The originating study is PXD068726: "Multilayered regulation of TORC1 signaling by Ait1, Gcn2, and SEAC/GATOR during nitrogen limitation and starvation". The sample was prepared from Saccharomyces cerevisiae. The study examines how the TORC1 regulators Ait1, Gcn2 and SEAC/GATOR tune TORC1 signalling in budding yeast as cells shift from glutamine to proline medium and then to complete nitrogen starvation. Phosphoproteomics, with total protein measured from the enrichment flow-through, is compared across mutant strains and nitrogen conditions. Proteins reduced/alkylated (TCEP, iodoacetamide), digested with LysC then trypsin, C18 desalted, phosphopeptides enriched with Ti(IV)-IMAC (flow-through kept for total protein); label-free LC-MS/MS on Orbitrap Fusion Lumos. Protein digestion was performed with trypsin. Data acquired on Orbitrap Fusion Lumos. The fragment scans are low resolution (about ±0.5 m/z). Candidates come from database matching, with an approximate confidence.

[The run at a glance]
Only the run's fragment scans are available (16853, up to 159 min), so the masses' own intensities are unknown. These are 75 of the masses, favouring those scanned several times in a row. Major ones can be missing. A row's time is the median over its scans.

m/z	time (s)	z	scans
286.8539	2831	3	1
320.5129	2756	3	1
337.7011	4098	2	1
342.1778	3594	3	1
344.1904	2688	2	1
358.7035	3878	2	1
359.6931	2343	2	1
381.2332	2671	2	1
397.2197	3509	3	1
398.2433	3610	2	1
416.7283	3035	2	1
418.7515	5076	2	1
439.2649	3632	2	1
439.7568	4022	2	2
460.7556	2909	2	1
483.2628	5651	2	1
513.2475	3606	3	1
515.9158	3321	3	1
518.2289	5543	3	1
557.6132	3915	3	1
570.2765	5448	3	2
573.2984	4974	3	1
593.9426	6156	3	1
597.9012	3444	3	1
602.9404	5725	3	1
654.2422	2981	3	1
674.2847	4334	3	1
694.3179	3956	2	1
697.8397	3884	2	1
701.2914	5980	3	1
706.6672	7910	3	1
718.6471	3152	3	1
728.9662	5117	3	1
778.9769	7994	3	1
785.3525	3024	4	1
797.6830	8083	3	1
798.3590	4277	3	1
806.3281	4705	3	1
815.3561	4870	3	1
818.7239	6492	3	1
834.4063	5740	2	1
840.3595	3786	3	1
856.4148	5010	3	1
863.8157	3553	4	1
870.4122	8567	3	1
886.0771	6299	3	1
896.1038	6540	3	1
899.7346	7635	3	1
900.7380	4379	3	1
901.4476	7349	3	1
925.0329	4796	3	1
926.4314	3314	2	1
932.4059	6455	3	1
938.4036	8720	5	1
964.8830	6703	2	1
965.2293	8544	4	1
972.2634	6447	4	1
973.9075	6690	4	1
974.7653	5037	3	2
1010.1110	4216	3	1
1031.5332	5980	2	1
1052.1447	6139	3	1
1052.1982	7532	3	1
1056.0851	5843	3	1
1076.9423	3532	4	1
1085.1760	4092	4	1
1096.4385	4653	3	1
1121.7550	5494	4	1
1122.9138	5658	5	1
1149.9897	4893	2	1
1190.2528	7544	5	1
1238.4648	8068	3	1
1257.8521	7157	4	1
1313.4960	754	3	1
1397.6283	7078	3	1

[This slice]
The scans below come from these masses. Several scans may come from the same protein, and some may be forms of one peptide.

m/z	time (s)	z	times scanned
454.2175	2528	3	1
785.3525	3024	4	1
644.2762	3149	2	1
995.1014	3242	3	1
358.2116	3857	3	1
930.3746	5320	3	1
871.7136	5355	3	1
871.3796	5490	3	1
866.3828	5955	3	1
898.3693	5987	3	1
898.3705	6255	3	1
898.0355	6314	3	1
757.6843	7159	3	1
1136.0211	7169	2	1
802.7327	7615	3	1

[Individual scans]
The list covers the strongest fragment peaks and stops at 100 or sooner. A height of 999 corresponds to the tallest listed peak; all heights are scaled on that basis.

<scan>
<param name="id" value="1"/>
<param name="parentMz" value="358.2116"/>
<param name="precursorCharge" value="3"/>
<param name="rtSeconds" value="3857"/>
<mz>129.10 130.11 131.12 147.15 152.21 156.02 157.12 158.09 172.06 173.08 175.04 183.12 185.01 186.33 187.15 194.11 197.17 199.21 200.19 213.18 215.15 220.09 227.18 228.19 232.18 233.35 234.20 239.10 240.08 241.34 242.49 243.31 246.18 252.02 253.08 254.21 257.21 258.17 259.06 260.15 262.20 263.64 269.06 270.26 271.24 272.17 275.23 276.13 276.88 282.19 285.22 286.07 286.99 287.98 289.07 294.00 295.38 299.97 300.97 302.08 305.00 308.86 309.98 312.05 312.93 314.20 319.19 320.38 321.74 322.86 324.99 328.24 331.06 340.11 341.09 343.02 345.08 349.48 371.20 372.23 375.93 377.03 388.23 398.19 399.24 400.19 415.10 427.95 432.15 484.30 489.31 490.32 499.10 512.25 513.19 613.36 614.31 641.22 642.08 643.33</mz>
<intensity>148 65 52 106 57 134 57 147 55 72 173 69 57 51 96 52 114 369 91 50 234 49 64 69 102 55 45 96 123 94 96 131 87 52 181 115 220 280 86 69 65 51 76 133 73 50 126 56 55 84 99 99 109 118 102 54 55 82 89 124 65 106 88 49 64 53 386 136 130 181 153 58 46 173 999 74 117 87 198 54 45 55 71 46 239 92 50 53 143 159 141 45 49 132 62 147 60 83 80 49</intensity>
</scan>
Top candidate: LRELELSGR
Probability: 0.90
Not ruled out: none close
Protein: Adenylosuccinate synthetase (ADE12, P80210)
Fragment assignments: 319.19 y3; 399.24 b3; 371.20 a3; 175.04 y1; 158.09 y1-NH3; 432.15 y4; 270.26 b2; 512.25 b4; 302.08 y3-NH3; 232.18 y2

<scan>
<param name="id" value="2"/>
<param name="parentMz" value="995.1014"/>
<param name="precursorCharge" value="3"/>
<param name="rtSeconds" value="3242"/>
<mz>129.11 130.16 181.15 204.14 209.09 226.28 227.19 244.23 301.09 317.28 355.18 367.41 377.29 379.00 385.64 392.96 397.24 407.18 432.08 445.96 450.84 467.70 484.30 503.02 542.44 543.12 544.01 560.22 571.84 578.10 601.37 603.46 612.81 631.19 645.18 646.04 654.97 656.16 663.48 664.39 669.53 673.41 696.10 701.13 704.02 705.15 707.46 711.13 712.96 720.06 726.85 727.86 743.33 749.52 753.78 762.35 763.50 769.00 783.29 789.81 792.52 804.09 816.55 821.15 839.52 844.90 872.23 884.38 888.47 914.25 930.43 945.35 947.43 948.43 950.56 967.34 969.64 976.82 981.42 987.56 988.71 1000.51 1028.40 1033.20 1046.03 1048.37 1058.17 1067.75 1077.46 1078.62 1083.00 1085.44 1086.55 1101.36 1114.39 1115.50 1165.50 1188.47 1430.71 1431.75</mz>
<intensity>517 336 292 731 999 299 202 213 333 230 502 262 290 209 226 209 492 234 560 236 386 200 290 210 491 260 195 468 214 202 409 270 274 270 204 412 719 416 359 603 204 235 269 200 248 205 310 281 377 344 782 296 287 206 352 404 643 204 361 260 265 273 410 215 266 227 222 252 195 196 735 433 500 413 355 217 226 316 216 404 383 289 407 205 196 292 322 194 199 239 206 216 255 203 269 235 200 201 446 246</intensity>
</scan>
Top candidate: HAS[+79.9663]VSHNSQGPQNQPEQEGQSDQDIGK at M+1
Probability: 0.65
Not ruled out: HASVS[+79.9663]HNSQGPQNQPEQEGQSDQDIGK at M+1 (confidence 0.35)
The fragments leave the site open.
Protein: Autophagy-related protein 13 (ATG13, Q06628)
Fragment assignments (best match): 209.09 b2; 930.43 b9-H3PO4; 204.14 y2; 129.11 y1-H2O; 947.43 y9; 560.22 y5; 1430.71 y13; 601.37 b6-H3PO4; 1028.40 b9; 762.35 y7; 450.84 b8++; 712.96 b13++; 301.09 b6-H3PO4++; 181.15 a2; 704.02 b13-H2O++; 1431.75 y13 M+1; 407.18 b7++; 317.28 y3; 969.64 b18-H3PO4++ or y18-NH3++; 1085.44 b10 or y20++

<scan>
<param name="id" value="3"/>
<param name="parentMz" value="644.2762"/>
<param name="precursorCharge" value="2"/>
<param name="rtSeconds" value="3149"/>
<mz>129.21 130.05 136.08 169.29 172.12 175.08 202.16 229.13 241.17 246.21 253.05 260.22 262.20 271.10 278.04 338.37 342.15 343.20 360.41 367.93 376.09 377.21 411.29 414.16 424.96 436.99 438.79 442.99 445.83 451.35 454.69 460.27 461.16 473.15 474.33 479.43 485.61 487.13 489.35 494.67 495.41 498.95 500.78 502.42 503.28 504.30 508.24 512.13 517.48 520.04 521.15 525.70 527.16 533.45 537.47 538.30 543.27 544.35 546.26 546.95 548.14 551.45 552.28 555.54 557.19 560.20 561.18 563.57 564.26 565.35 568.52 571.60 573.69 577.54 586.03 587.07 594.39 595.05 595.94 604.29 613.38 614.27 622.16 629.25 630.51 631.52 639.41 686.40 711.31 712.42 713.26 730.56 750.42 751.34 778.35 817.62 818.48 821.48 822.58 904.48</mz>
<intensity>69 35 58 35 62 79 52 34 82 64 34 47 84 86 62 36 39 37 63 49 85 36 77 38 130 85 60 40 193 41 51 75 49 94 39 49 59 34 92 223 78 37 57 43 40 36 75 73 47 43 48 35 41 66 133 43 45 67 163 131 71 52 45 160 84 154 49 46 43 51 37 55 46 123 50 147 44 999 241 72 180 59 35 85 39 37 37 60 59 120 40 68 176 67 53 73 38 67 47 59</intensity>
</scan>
Top candidate: GGGNSSTS[+79.9663]ALNSR
Probability: 0.75
Not ruled out: GGGNSST[+79.9663]SALNSR (confidence 0.15); GGGNSS[+79.9663]TSALNSR (confidence 0.05)
The fragments leave the site open.
Protein: Autophagy-related protein 13 (ATG13, Q06628)
Fragment assignments (best match): 595.05 parent-H3PO4++; 560.20 y5; 587.07 y11++; 489.35 y4; 376.09 y3; 629.25 y6-H3PO4; 262.20 y2; 175.08 y1; 460.27 b6; 172.12 b3; 904.48 y9-H3PO4

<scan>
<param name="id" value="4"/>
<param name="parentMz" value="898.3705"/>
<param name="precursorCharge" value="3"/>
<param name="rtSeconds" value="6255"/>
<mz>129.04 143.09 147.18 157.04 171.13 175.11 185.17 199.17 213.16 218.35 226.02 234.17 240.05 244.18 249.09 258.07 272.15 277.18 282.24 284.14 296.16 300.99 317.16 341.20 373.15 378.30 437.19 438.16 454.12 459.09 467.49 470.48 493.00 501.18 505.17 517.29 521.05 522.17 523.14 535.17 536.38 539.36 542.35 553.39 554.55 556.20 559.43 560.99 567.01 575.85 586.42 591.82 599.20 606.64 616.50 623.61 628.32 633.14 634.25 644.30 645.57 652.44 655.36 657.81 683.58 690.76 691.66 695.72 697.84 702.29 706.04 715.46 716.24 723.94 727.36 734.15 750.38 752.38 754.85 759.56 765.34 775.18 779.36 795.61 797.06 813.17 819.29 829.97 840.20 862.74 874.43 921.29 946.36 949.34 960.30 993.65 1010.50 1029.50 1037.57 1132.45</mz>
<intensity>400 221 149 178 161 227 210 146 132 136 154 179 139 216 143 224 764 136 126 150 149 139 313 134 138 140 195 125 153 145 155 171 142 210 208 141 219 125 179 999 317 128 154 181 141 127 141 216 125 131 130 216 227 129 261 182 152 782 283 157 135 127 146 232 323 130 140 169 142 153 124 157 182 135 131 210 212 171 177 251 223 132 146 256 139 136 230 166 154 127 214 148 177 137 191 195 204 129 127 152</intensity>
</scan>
Top candidate: SSSSTSLNSHS[+79.9663]PLMTAM[+15.9949]EDPPS[+79.9663]PR at M+1
Probability: 0.20
Not ruled out: SSSSTSLNSHSPLMT[+79.9663]AM[+15.9949]EDPPS[+79.9663]PR at M+1 (confidence 0.15)
The fragments leave the site open.
Protein: Protein SDS24 (SDS24, P38314), if the peptide is right
Fragment assignments (best match): 535.17 y5-H3PO4; 633.14 y5; 272.15 y2; 683.58 b13++; 317.16 y5++; 175.11 y1 or b2; 750.38 b15-H3PO4++; 157.04 b2-H2O or y1-H2O; 921.29 y15++; 779.36 y7-H3PO4; 341.20 y3-H3PO4

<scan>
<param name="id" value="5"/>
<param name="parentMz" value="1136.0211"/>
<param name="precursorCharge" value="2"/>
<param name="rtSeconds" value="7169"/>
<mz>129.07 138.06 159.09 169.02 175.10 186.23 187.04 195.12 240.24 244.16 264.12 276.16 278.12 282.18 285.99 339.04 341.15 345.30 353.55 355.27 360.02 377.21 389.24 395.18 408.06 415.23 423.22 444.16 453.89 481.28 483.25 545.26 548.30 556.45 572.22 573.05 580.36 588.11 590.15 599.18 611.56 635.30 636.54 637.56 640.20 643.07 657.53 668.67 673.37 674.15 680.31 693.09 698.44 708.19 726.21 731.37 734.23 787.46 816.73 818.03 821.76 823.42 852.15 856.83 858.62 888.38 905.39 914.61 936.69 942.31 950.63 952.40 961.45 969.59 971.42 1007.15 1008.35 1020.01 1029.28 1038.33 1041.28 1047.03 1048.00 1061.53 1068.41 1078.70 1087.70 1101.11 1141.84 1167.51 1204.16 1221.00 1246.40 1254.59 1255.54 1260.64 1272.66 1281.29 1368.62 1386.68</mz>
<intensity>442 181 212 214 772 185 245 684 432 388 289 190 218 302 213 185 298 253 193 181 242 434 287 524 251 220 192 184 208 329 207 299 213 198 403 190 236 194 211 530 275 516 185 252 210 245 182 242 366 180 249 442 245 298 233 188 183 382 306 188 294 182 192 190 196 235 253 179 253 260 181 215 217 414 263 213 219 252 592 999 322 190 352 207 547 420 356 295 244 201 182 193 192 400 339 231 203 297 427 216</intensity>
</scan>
Top candidate: HGSLQGGAIADVNS[+79.9663]ITNS[+79.9663]LTR
Probability: 0.55
Not ruled out: HGSLQGGAIADVNS[+79.9663]IT[+79.9663]NSLTR (confidence 0.35)
The fragments leave the site open.
Protein: Lysine-specific permease (LYP1, P32487)
Fragment assignments (best match): 175.10 y1; 195.12 b2; 395.18 b4; 377.21 b4-H2O; 572.22 y5-H3PO4; 673.37 y6-H3PO4; 282.18 b3; 708.19 b8; 264.12 b3-H2O; 389.24 y3; 680.31 a8; 580.36 b6; 556.45 y4; 573.05 y5-H3PO4 M+1; 276.16 y2; 818.03 y14++

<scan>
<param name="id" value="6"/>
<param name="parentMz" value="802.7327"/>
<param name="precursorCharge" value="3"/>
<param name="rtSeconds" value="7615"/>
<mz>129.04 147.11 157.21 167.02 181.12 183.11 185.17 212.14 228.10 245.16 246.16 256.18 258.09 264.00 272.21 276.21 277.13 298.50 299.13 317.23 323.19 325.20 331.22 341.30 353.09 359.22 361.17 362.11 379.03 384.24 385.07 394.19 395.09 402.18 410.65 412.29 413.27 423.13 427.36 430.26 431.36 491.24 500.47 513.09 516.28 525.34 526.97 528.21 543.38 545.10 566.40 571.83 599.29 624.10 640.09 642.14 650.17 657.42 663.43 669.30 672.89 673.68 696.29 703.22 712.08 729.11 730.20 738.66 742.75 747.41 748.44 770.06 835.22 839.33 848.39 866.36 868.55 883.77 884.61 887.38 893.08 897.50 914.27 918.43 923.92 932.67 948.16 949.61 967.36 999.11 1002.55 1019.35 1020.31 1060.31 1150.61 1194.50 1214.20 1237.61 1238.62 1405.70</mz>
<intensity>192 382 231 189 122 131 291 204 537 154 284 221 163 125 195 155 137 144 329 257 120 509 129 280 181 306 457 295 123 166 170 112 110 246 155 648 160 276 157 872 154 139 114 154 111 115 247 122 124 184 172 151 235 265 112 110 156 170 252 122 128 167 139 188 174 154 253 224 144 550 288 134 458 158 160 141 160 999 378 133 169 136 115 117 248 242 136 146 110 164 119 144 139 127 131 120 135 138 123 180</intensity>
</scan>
Top candidate: SSAIAIPPPS[+79.9663]PASSTNTPNLFEK
Probability: 0.98
Not ruled out: none close
Protein: Protein SDS24 (SDS24, P38314)
Fragment assignments: 883.77 y16++; 430.26 b5; 412.29 b5-H2O; 747.41 y6; 228.10 b3-H2O; 835.22 y15++ or y16-H3PO4++; 147.11 y1; 359.22 b4; 748.44 y6 M+1; 246.16 b3; 423.13 y3; 663.43 b14-H2O++; 932.67 y17++; 1405.70 y13; 413.27 b5-H2O M+1; 848.39 y7; 276.21 y2; 431.36 b5 M+1; 1237.61 y11; 770.06 parent-H3PO4+++; 1150.61 y10; 331.22 a4; 543.38 b6; 525.34 b6-H2O

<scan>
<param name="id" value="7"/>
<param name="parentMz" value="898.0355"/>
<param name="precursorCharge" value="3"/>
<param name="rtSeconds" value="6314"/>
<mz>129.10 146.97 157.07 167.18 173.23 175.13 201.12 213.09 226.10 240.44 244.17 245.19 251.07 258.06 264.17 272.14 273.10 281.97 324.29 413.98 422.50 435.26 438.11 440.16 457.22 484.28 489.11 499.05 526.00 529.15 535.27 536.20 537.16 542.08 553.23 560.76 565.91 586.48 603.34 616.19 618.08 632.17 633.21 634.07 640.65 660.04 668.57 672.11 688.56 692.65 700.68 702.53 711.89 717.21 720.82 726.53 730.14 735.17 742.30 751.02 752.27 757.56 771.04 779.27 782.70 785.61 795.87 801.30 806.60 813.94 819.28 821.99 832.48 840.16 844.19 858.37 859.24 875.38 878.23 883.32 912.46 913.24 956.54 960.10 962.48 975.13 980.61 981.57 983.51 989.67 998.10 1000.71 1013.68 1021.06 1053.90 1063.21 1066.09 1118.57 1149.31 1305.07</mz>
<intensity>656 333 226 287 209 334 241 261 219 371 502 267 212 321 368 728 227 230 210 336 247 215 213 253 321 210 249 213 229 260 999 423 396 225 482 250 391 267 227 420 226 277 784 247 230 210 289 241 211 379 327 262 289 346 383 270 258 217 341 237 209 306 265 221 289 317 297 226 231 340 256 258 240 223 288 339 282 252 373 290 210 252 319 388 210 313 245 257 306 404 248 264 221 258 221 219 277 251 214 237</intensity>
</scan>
Top candidate: S[+79.9663]SSSTSLNSHSPLM[+15.9949]TAMEDPPS[+79.9663]PR
Probability: 0.35
Not ruled out: SS[+79.9663]SSTSLNSHSPLM[+15.9949]TAMEDPPS[+79.9663]PR (confidence 0.25); SSSSTSLNSHS[+79.9663]PLM[+15.9949]TAMEDPPS[+79.9663]PR (confidence 0.10); SSSSTSLNS[+79.9663]HSPLM[+15.9949]TAMEDPPS[+79.9663]PR (confidence 0.10)
The fragments leave the site open.
Protein: Protein SDS24 (SDS24, P38314), if the peptide is right
Fragment assignments (best match): 633.21 y5; 272.14 y2; 244.17 b3-H3PO4; 989.67 y18-H3PO4++; 720.82 y12++; 692.65 y18+++; 175.13 y1; 844.19 b8; 632.17 b7-H3PO4; 730.14 b7 or y6-H2O; 981.57 b19-H3PO4++ or y9-H3PO4; 913.24 b9-H2O; 1118.57 b21-H2O++; 634.07 y5 M+1; 832.48 y15-H3PO4++; 157.07 b2-H3PO4 or y1-H2O; 779.27 y7-H3PO4; 438.11 y4-H3PO4

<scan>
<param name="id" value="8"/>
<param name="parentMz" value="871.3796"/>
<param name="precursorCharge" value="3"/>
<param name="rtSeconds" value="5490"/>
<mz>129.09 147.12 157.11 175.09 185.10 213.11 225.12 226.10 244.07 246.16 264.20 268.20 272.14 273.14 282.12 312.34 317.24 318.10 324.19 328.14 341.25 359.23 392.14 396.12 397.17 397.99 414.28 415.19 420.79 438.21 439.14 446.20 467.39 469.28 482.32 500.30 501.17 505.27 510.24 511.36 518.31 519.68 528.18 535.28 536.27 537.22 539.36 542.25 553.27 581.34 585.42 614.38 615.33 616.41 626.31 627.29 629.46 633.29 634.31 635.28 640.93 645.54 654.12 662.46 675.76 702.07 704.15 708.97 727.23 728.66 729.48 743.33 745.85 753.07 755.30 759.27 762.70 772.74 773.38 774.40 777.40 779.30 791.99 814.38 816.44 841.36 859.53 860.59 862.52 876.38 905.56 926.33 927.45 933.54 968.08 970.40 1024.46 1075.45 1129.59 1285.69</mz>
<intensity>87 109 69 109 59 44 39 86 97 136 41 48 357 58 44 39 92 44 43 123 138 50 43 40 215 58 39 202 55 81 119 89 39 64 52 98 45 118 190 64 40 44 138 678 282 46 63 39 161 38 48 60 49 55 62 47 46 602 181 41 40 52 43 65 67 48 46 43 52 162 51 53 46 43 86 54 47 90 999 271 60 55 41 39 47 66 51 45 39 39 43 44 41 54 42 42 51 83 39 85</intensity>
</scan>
Top candidate: SSSSTSLNSHSPLMTAM[+15.9949]EDPPS[+79.9663]PR
Probability: 0.98
Not ruled out: none close
Protein: Protein SDS24 (SDS24, P38314)
Fragment assignments: 535.28 y5-H3PO4; 633.29 y5; 272.14 y2; 536.27 y4; 634.31 y5 M+1; 341.25 y3-H3PO4; 439.14 y3; 175.09 y1 or b2; 147.12 a2; 244.07 b3-H2O; 317.24 y5++; 755.30 y20+++; 1285.69 b13; 1075.45 b11; 438.21 y4-H3PO4; 779.30 y7-H3PO4; 1024.46 y8; 268.20 y5-H3PO4++; 926.33 y8-H3PO4; 708.97 b14++; 970.40 b10-H2O

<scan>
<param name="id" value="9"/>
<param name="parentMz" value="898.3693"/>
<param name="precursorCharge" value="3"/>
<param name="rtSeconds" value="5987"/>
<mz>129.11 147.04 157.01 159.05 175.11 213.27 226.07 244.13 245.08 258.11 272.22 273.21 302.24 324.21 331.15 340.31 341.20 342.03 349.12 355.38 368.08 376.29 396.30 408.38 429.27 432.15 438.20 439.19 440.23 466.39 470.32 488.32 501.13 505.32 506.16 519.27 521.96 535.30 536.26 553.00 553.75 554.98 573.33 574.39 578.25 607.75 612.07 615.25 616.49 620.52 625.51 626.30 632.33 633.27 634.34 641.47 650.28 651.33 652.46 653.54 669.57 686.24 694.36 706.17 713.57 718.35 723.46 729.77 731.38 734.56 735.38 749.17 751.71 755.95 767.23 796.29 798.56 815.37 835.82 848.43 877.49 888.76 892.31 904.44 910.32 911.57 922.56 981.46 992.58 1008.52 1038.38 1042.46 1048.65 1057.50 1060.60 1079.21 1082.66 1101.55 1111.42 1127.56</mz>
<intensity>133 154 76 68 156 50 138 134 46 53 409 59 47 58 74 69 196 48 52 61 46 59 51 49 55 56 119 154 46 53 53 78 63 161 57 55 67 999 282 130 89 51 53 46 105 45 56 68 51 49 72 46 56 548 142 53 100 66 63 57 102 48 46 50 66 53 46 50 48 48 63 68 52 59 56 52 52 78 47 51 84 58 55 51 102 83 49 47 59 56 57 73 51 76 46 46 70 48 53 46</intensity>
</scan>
Top candidate: S[+79.9663]SSSTSLNSHSPLM[+15.9949]TAMEDPPS[+79.9663]PR at M+1
Probability: 0.25
Not ruled out: SSSSTSLNSHS[+79.9663]PLM[+15.9949]TAMEDPPS[+79.9663]PR at M+1 (confidence 0.25); SS[+79.9663]SSTSLNSHSPLM[+15.9949]TAMEDPPS[+79.9663]PR at M+1 (confidence 0.25); SSSSTSLNS[+79.9663]HSPLM[+15.9949]TAMEDPPS[+79.9663]PR at M+1 (confidence 0.05)
The fragments leave the site open.
Protein: Protein SDS24 (SDS24, P38314), if the peptide is right
Fragment assignments (best match): 535.30 y5-H3PO4; 633.27 y5; 272.22 y2; 536.26 y4; 341.20 y3-H3PO4; 175.11 y1; 439.19 y3; 244.13 b3-H3PO4; 438.20 y4-H3PO4; 578.25 b11++ or b12-H3PO4++; 910.32 y8-H3PO4; 650.28 y6-H3PO4; 877.49 y7; 1057.50 b11-H3PO4; 331.15 b4-H3PO4; 632.33 b7-H3PO4; 432.15 b5-H3PO4; 440.23 y3 M+1

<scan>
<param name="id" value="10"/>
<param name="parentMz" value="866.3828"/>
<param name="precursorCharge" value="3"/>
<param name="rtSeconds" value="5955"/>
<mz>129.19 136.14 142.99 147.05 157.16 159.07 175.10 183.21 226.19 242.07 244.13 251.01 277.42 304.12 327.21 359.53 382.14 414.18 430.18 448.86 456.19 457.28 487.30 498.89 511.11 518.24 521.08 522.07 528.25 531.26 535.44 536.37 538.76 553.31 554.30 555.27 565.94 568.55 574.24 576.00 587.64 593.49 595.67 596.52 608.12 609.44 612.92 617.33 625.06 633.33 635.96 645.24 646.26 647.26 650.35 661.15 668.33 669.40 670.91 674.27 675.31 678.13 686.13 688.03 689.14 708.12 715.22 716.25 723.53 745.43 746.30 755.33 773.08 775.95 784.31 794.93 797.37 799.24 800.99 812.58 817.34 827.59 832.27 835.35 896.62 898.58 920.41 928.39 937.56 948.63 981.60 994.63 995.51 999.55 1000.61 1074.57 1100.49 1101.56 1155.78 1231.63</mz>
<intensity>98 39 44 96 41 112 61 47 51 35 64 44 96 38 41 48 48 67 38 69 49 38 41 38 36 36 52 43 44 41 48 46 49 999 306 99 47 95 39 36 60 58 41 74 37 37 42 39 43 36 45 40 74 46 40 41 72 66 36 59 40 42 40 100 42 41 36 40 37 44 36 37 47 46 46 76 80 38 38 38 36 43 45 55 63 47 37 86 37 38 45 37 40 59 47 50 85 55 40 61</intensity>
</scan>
Top candidate: SSSSTSLNSHS[+79.9663]PLMTAMEDPPSPR at M+1
Probability: 0.35
Not ruled out: S[+79.9663]SSSTSLNSHSPLMTAMEDPPSPR at M+1 (confidence 0.20); SS[+79.9663]SSTSLNSHSPLMTAMEDPPSPR at M+1 (confidence 0.20); SSSSTSLNS[+79.9663]HSPLMTAMEDPPSPR at M+1 (confidence 0.05)
The fragments leave the site open.
Protein: Protein SDS24 (SDS24, P38314)
Fragment assignments (best match): 553.31 y5; 554.30 y5 M+1; 277.42 y5++; 147.05 a2; 928.39 y8; 1100.49 y10; 797.37 y7; 668.33 y6; 244.13 b3-H2O; 1231.63 y11; 999.55 y9; 1101.56 y10 M+1; 456.19 y4; 1000.61 y9 M+1

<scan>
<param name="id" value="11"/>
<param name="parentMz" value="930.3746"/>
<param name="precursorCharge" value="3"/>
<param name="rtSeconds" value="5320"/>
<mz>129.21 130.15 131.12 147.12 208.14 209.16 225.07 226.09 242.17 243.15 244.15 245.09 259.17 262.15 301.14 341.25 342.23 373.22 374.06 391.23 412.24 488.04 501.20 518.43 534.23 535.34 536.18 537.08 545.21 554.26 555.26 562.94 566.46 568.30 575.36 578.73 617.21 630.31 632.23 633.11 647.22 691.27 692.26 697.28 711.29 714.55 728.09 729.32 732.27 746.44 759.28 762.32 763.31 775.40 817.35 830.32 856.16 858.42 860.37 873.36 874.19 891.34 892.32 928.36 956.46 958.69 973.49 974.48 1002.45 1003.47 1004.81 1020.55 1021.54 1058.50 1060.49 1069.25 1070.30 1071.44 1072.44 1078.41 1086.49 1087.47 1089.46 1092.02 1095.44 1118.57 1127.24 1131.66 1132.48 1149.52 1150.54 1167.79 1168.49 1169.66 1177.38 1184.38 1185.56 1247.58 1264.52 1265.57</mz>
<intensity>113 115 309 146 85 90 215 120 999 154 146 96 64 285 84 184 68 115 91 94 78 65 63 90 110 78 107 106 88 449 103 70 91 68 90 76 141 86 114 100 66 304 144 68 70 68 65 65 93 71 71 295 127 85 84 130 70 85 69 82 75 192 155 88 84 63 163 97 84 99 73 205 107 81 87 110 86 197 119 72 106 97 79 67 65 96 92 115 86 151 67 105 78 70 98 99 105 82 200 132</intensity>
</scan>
Top candidate: LQVVS[+79.9663]HET[+79.9663]DINEDEEEAHYEDK
Probability: 0.99
Not ruled out: none close
Protein: Lysine-specific permease (LYP1, P32487)
Fragment assignments: 242.17 b2; 554.26 y4; 691.27 y5; 762.32 y6; 262.15 y2; 1020.55 y8; 1071.44 b9-H3PO4; 891.34 y7; 341.25 b3; 1149.52 y9; 147.12 y1; 692.26 y5 M+1; 1072.44 b9-H3PO4 M+1; 130.15 y1-NH3; 1021.54 y8 M+1; 536.18 b9-H3PO4++ or y4-H2O; 555.26 y4 M+1; 1118.57 b18++; 391.23 y3; 575.36 y9++; 775.40 b7-H3PO4; 1002.45 y8-H2O; 956.46 b8-H3PO4; 873.36 b7; 697.28 y11++; 714.55 b12-H3PO4++; 1092.02 y17++; 1150.54 y9 M+1

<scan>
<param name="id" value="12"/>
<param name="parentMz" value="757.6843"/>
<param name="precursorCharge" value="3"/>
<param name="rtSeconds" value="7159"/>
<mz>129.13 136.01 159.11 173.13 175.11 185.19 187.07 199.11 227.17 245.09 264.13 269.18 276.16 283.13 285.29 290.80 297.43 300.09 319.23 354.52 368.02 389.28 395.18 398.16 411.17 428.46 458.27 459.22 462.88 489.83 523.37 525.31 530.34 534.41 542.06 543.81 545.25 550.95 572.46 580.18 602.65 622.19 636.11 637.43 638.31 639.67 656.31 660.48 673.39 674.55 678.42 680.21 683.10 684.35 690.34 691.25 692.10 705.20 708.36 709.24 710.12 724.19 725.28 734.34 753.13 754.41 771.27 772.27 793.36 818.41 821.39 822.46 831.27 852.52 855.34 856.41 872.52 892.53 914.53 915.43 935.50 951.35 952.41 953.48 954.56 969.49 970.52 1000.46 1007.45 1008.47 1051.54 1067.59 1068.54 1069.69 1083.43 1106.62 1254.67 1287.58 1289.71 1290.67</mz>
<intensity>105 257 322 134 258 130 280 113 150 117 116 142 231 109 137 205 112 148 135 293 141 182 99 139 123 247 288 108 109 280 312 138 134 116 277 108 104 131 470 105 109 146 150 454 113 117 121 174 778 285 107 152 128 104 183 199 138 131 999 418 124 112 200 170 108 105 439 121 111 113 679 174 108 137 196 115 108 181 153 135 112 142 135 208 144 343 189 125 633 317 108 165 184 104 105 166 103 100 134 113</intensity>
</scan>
Top candidate: HGSLQGGAIADVNS[+79.9663]ITNS[+79.9663]LTR
Probability: 0.95
Not ruled out: none close
Protein: Lysine-specific permease (LYP1, P32487)
Fragment assignments: 708.36 b8; 673.39 y6-H3PO4; 821.39 b9; 1007.45 b11; 637.43 b7; 771.27 y6; 709.24 b8 M+1; 1008.47 b11 M+1; 523.37 b5; 458.27 y4-H3PO4; 674.55 y6-H3PO4 M+1; 175.11 y1; 276.16 y2; 953.48 y8-H3PO4; 290.80 b6++; 725.28 parent-H3PO4+++; 690.34 b8-H2O or y11++; 389.28 y3; 892.53 b10; 822.46 b9 M+1; 1106.62 b12; 1067.59 y20++; 954.56 y8-H3PO4 M+1; 319.23 b7++; 411.17 b9++; 772.27 y6 M+1; 264.13 b3-H2O; 638.31 b7 M+1; 459.22 y4-H3PO4 M+1; 1051.54 y8; 580.18 b6; 395.18 b4

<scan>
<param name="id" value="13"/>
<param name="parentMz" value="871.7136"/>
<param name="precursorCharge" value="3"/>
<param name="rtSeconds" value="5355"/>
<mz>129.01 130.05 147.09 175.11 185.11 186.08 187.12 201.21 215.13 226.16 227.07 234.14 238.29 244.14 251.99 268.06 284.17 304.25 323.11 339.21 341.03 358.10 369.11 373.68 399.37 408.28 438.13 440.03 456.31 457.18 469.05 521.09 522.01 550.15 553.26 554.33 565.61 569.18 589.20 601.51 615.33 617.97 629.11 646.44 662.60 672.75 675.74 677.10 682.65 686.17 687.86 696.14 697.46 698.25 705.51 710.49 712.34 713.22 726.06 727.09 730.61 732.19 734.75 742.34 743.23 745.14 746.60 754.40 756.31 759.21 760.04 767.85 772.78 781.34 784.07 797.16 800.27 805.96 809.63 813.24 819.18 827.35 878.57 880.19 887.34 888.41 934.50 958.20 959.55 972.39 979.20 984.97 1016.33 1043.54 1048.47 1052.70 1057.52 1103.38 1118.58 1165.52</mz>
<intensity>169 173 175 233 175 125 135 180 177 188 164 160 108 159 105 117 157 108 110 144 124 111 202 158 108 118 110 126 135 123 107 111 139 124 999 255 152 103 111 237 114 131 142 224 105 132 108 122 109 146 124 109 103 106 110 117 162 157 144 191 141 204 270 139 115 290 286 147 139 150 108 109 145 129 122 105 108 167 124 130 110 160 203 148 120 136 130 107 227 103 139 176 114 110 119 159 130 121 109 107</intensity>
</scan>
Top candidate: none found

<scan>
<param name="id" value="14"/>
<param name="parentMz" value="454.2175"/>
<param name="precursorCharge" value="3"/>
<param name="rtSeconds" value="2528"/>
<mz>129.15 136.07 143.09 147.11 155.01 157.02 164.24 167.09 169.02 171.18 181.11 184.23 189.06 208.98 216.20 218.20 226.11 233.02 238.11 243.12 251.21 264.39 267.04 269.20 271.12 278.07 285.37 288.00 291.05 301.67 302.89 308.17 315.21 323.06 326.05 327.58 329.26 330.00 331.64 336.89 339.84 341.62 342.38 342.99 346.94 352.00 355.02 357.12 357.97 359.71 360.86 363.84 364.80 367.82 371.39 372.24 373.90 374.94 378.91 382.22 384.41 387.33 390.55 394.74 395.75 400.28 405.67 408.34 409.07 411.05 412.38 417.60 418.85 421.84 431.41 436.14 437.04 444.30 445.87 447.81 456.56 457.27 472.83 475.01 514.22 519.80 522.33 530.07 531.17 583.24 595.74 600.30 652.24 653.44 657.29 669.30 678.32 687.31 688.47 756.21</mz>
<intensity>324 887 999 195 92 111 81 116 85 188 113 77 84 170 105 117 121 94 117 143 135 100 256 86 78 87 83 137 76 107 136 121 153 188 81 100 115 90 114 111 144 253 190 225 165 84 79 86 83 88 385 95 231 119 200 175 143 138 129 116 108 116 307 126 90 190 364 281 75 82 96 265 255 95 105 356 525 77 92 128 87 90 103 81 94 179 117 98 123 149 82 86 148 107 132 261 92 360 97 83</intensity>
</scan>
Top candidate: GLYNKSS[+79.9663]QGQAK
Probability: 0.60
Not ruled out: GLYNKS[+79.9663]SQGQAK (confidence 0.30); GLY[+79.9663]NKSSQGQAK (confidence 0.05)
The fragments leave the site open.
Protein: Ras-related protein RSR1 (RSR1, P13856)
Fragment assignments (best match): 143.09 a2; 136.07 imm(Y); 129.15 y1-H2O; 147.11 y1; 171.18 b2; 531.17 y5; 218.20 y2; 421.84 parent-H3PO4+++; 514.22 y9++ or y5-NH3; 457.27 y8++; 595.74 y10++

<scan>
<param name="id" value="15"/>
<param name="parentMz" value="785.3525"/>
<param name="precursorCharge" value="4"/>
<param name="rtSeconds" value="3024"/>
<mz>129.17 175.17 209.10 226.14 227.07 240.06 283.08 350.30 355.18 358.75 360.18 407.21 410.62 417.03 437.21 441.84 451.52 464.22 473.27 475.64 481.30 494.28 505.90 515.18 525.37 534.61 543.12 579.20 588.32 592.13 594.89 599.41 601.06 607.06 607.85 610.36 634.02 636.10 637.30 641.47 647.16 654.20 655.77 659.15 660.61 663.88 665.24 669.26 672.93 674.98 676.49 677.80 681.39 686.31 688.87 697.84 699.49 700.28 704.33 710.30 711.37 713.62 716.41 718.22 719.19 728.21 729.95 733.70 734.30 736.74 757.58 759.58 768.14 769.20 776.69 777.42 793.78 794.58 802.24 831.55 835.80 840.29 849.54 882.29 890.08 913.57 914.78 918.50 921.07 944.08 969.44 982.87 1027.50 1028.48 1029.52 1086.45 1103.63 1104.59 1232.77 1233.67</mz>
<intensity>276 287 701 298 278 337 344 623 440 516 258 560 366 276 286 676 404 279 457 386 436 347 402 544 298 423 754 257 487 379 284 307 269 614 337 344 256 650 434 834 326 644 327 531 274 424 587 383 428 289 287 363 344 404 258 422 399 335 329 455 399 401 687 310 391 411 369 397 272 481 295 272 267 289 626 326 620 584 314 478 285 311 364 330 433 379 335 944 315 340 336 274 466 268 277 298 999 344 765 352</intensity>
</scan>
Top candidate: HAS[+79.9663]VSHNSQGPQNQPEQEGQSDQDIGKR
Probability: 0.80
Not ruled out: HASVS[+79.9663]HNSQGPQNQPEQEGQSDQDIGKR (confidence 0.15)
The fragments leave the site open.
Protein: Autophagy-related protein 13 (ATG13, Q06628)
Fragment assignments (best match): 1103.63 y10; 918.50 y8; 1232.77 y11; 209.10 b2; 716.41 y6; 350.30 b6++; 793.78 y14++; 588.32 y5; 831.55 y7; 1027.50 y18++; 473.27 y4; 890.08 b16++; 1233.67 y11 M+1; 1104.59 y10 M+1; 1086.45 y10-NH3; 175.17 y1; 464.22 b5-H3PO4; 1029.52 y9-NH3; 360.18 y3

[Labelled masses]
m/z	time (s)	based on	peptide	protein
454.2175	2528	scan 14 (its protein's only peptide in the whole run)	GLYNKSS[+79.9663]QGQAK (site uncertain)	RSR1 (rests on one peptide)
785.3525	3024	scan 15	HAS[+79.9663]VSHNSQGPQNQPEQEGQSDQDIGKR (site uncertain)	ATG13
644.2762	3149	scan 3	GGGNSSTS[+79.9663]ALNSR (site uncertain)	ATG13
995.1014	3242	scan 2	HAS[+79.9663]VSHNSQGPQNQPEQEGQSDQDIGK at M+1 (site uncertain)	ATG13
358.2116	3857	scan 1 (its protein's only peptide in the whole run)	LRELELSGR	ADE12 (rests on one peptide)
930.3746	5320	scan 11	LQVVS[+79.9663]HET[+79.9663]DINEDEEEAHYEDK	LYP1
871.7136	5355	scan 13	unknown	-
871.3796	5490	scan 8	SSSSTSLNSHSPLMTAM[+15.9949]EDPPS[+79.9663]PR	SDS24
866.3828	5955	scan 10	SSSSTSLNSHS[+79.9663]PLMTAMEDPPSPR at M+1 (site uncertain)	SDS24
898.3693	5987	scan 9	S[+79.9663]SSSTSLNSHSPLM[+15.9949]TAMEDPPS[+79.9663]PR at M+1 (only a guess)	SDS24, if the peptide is right
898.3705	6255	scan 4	SSSSTSLNSHS[+79.9663]PLMTAM[+15.9949]EDPPS[+79.9663]PR at M+1 (only a guess)	SDS24, if the peptide is right
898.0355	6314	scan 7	S[+79.9663]SSSTSLNSHSPLM[+15.9949]TAMEDPPS[+79.9663]PR (only a guess)	SDS24, if the peptide is right
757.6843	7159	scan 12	HGSLQGGAIADVNS[+79.9663]ITNS[+79.9663]LTR	LYP1
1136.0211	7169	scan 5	HGSLQGGAIADVNS[+79.9663]ITNS[+79.9663]LTR (site uncertain)	LYP1
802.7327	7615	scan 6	SSAIAIPPPS[+79.9663]PASSTNTPNLFEK	SDS24

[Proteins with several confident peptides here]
- Scans 2, 3 and 15: 3 peptides of Autophagy-related protein 13 (ATG13, Q06628). These scans cover residues 278-305 and 566-578 of its 738 residues.
- Scans 5, 11 and 12: 2 peptides of Lysine-specific permease (LYP1, P32487). These scans cover residues 62-104 of its 611 residues.
- Scans 6, 8 and 10: 2 peptides of Protein SDS24 (SDS24, P38314). These scans cover residues 437-483 of its 527 residues. Scans 4, 7 and 9 may belong here too.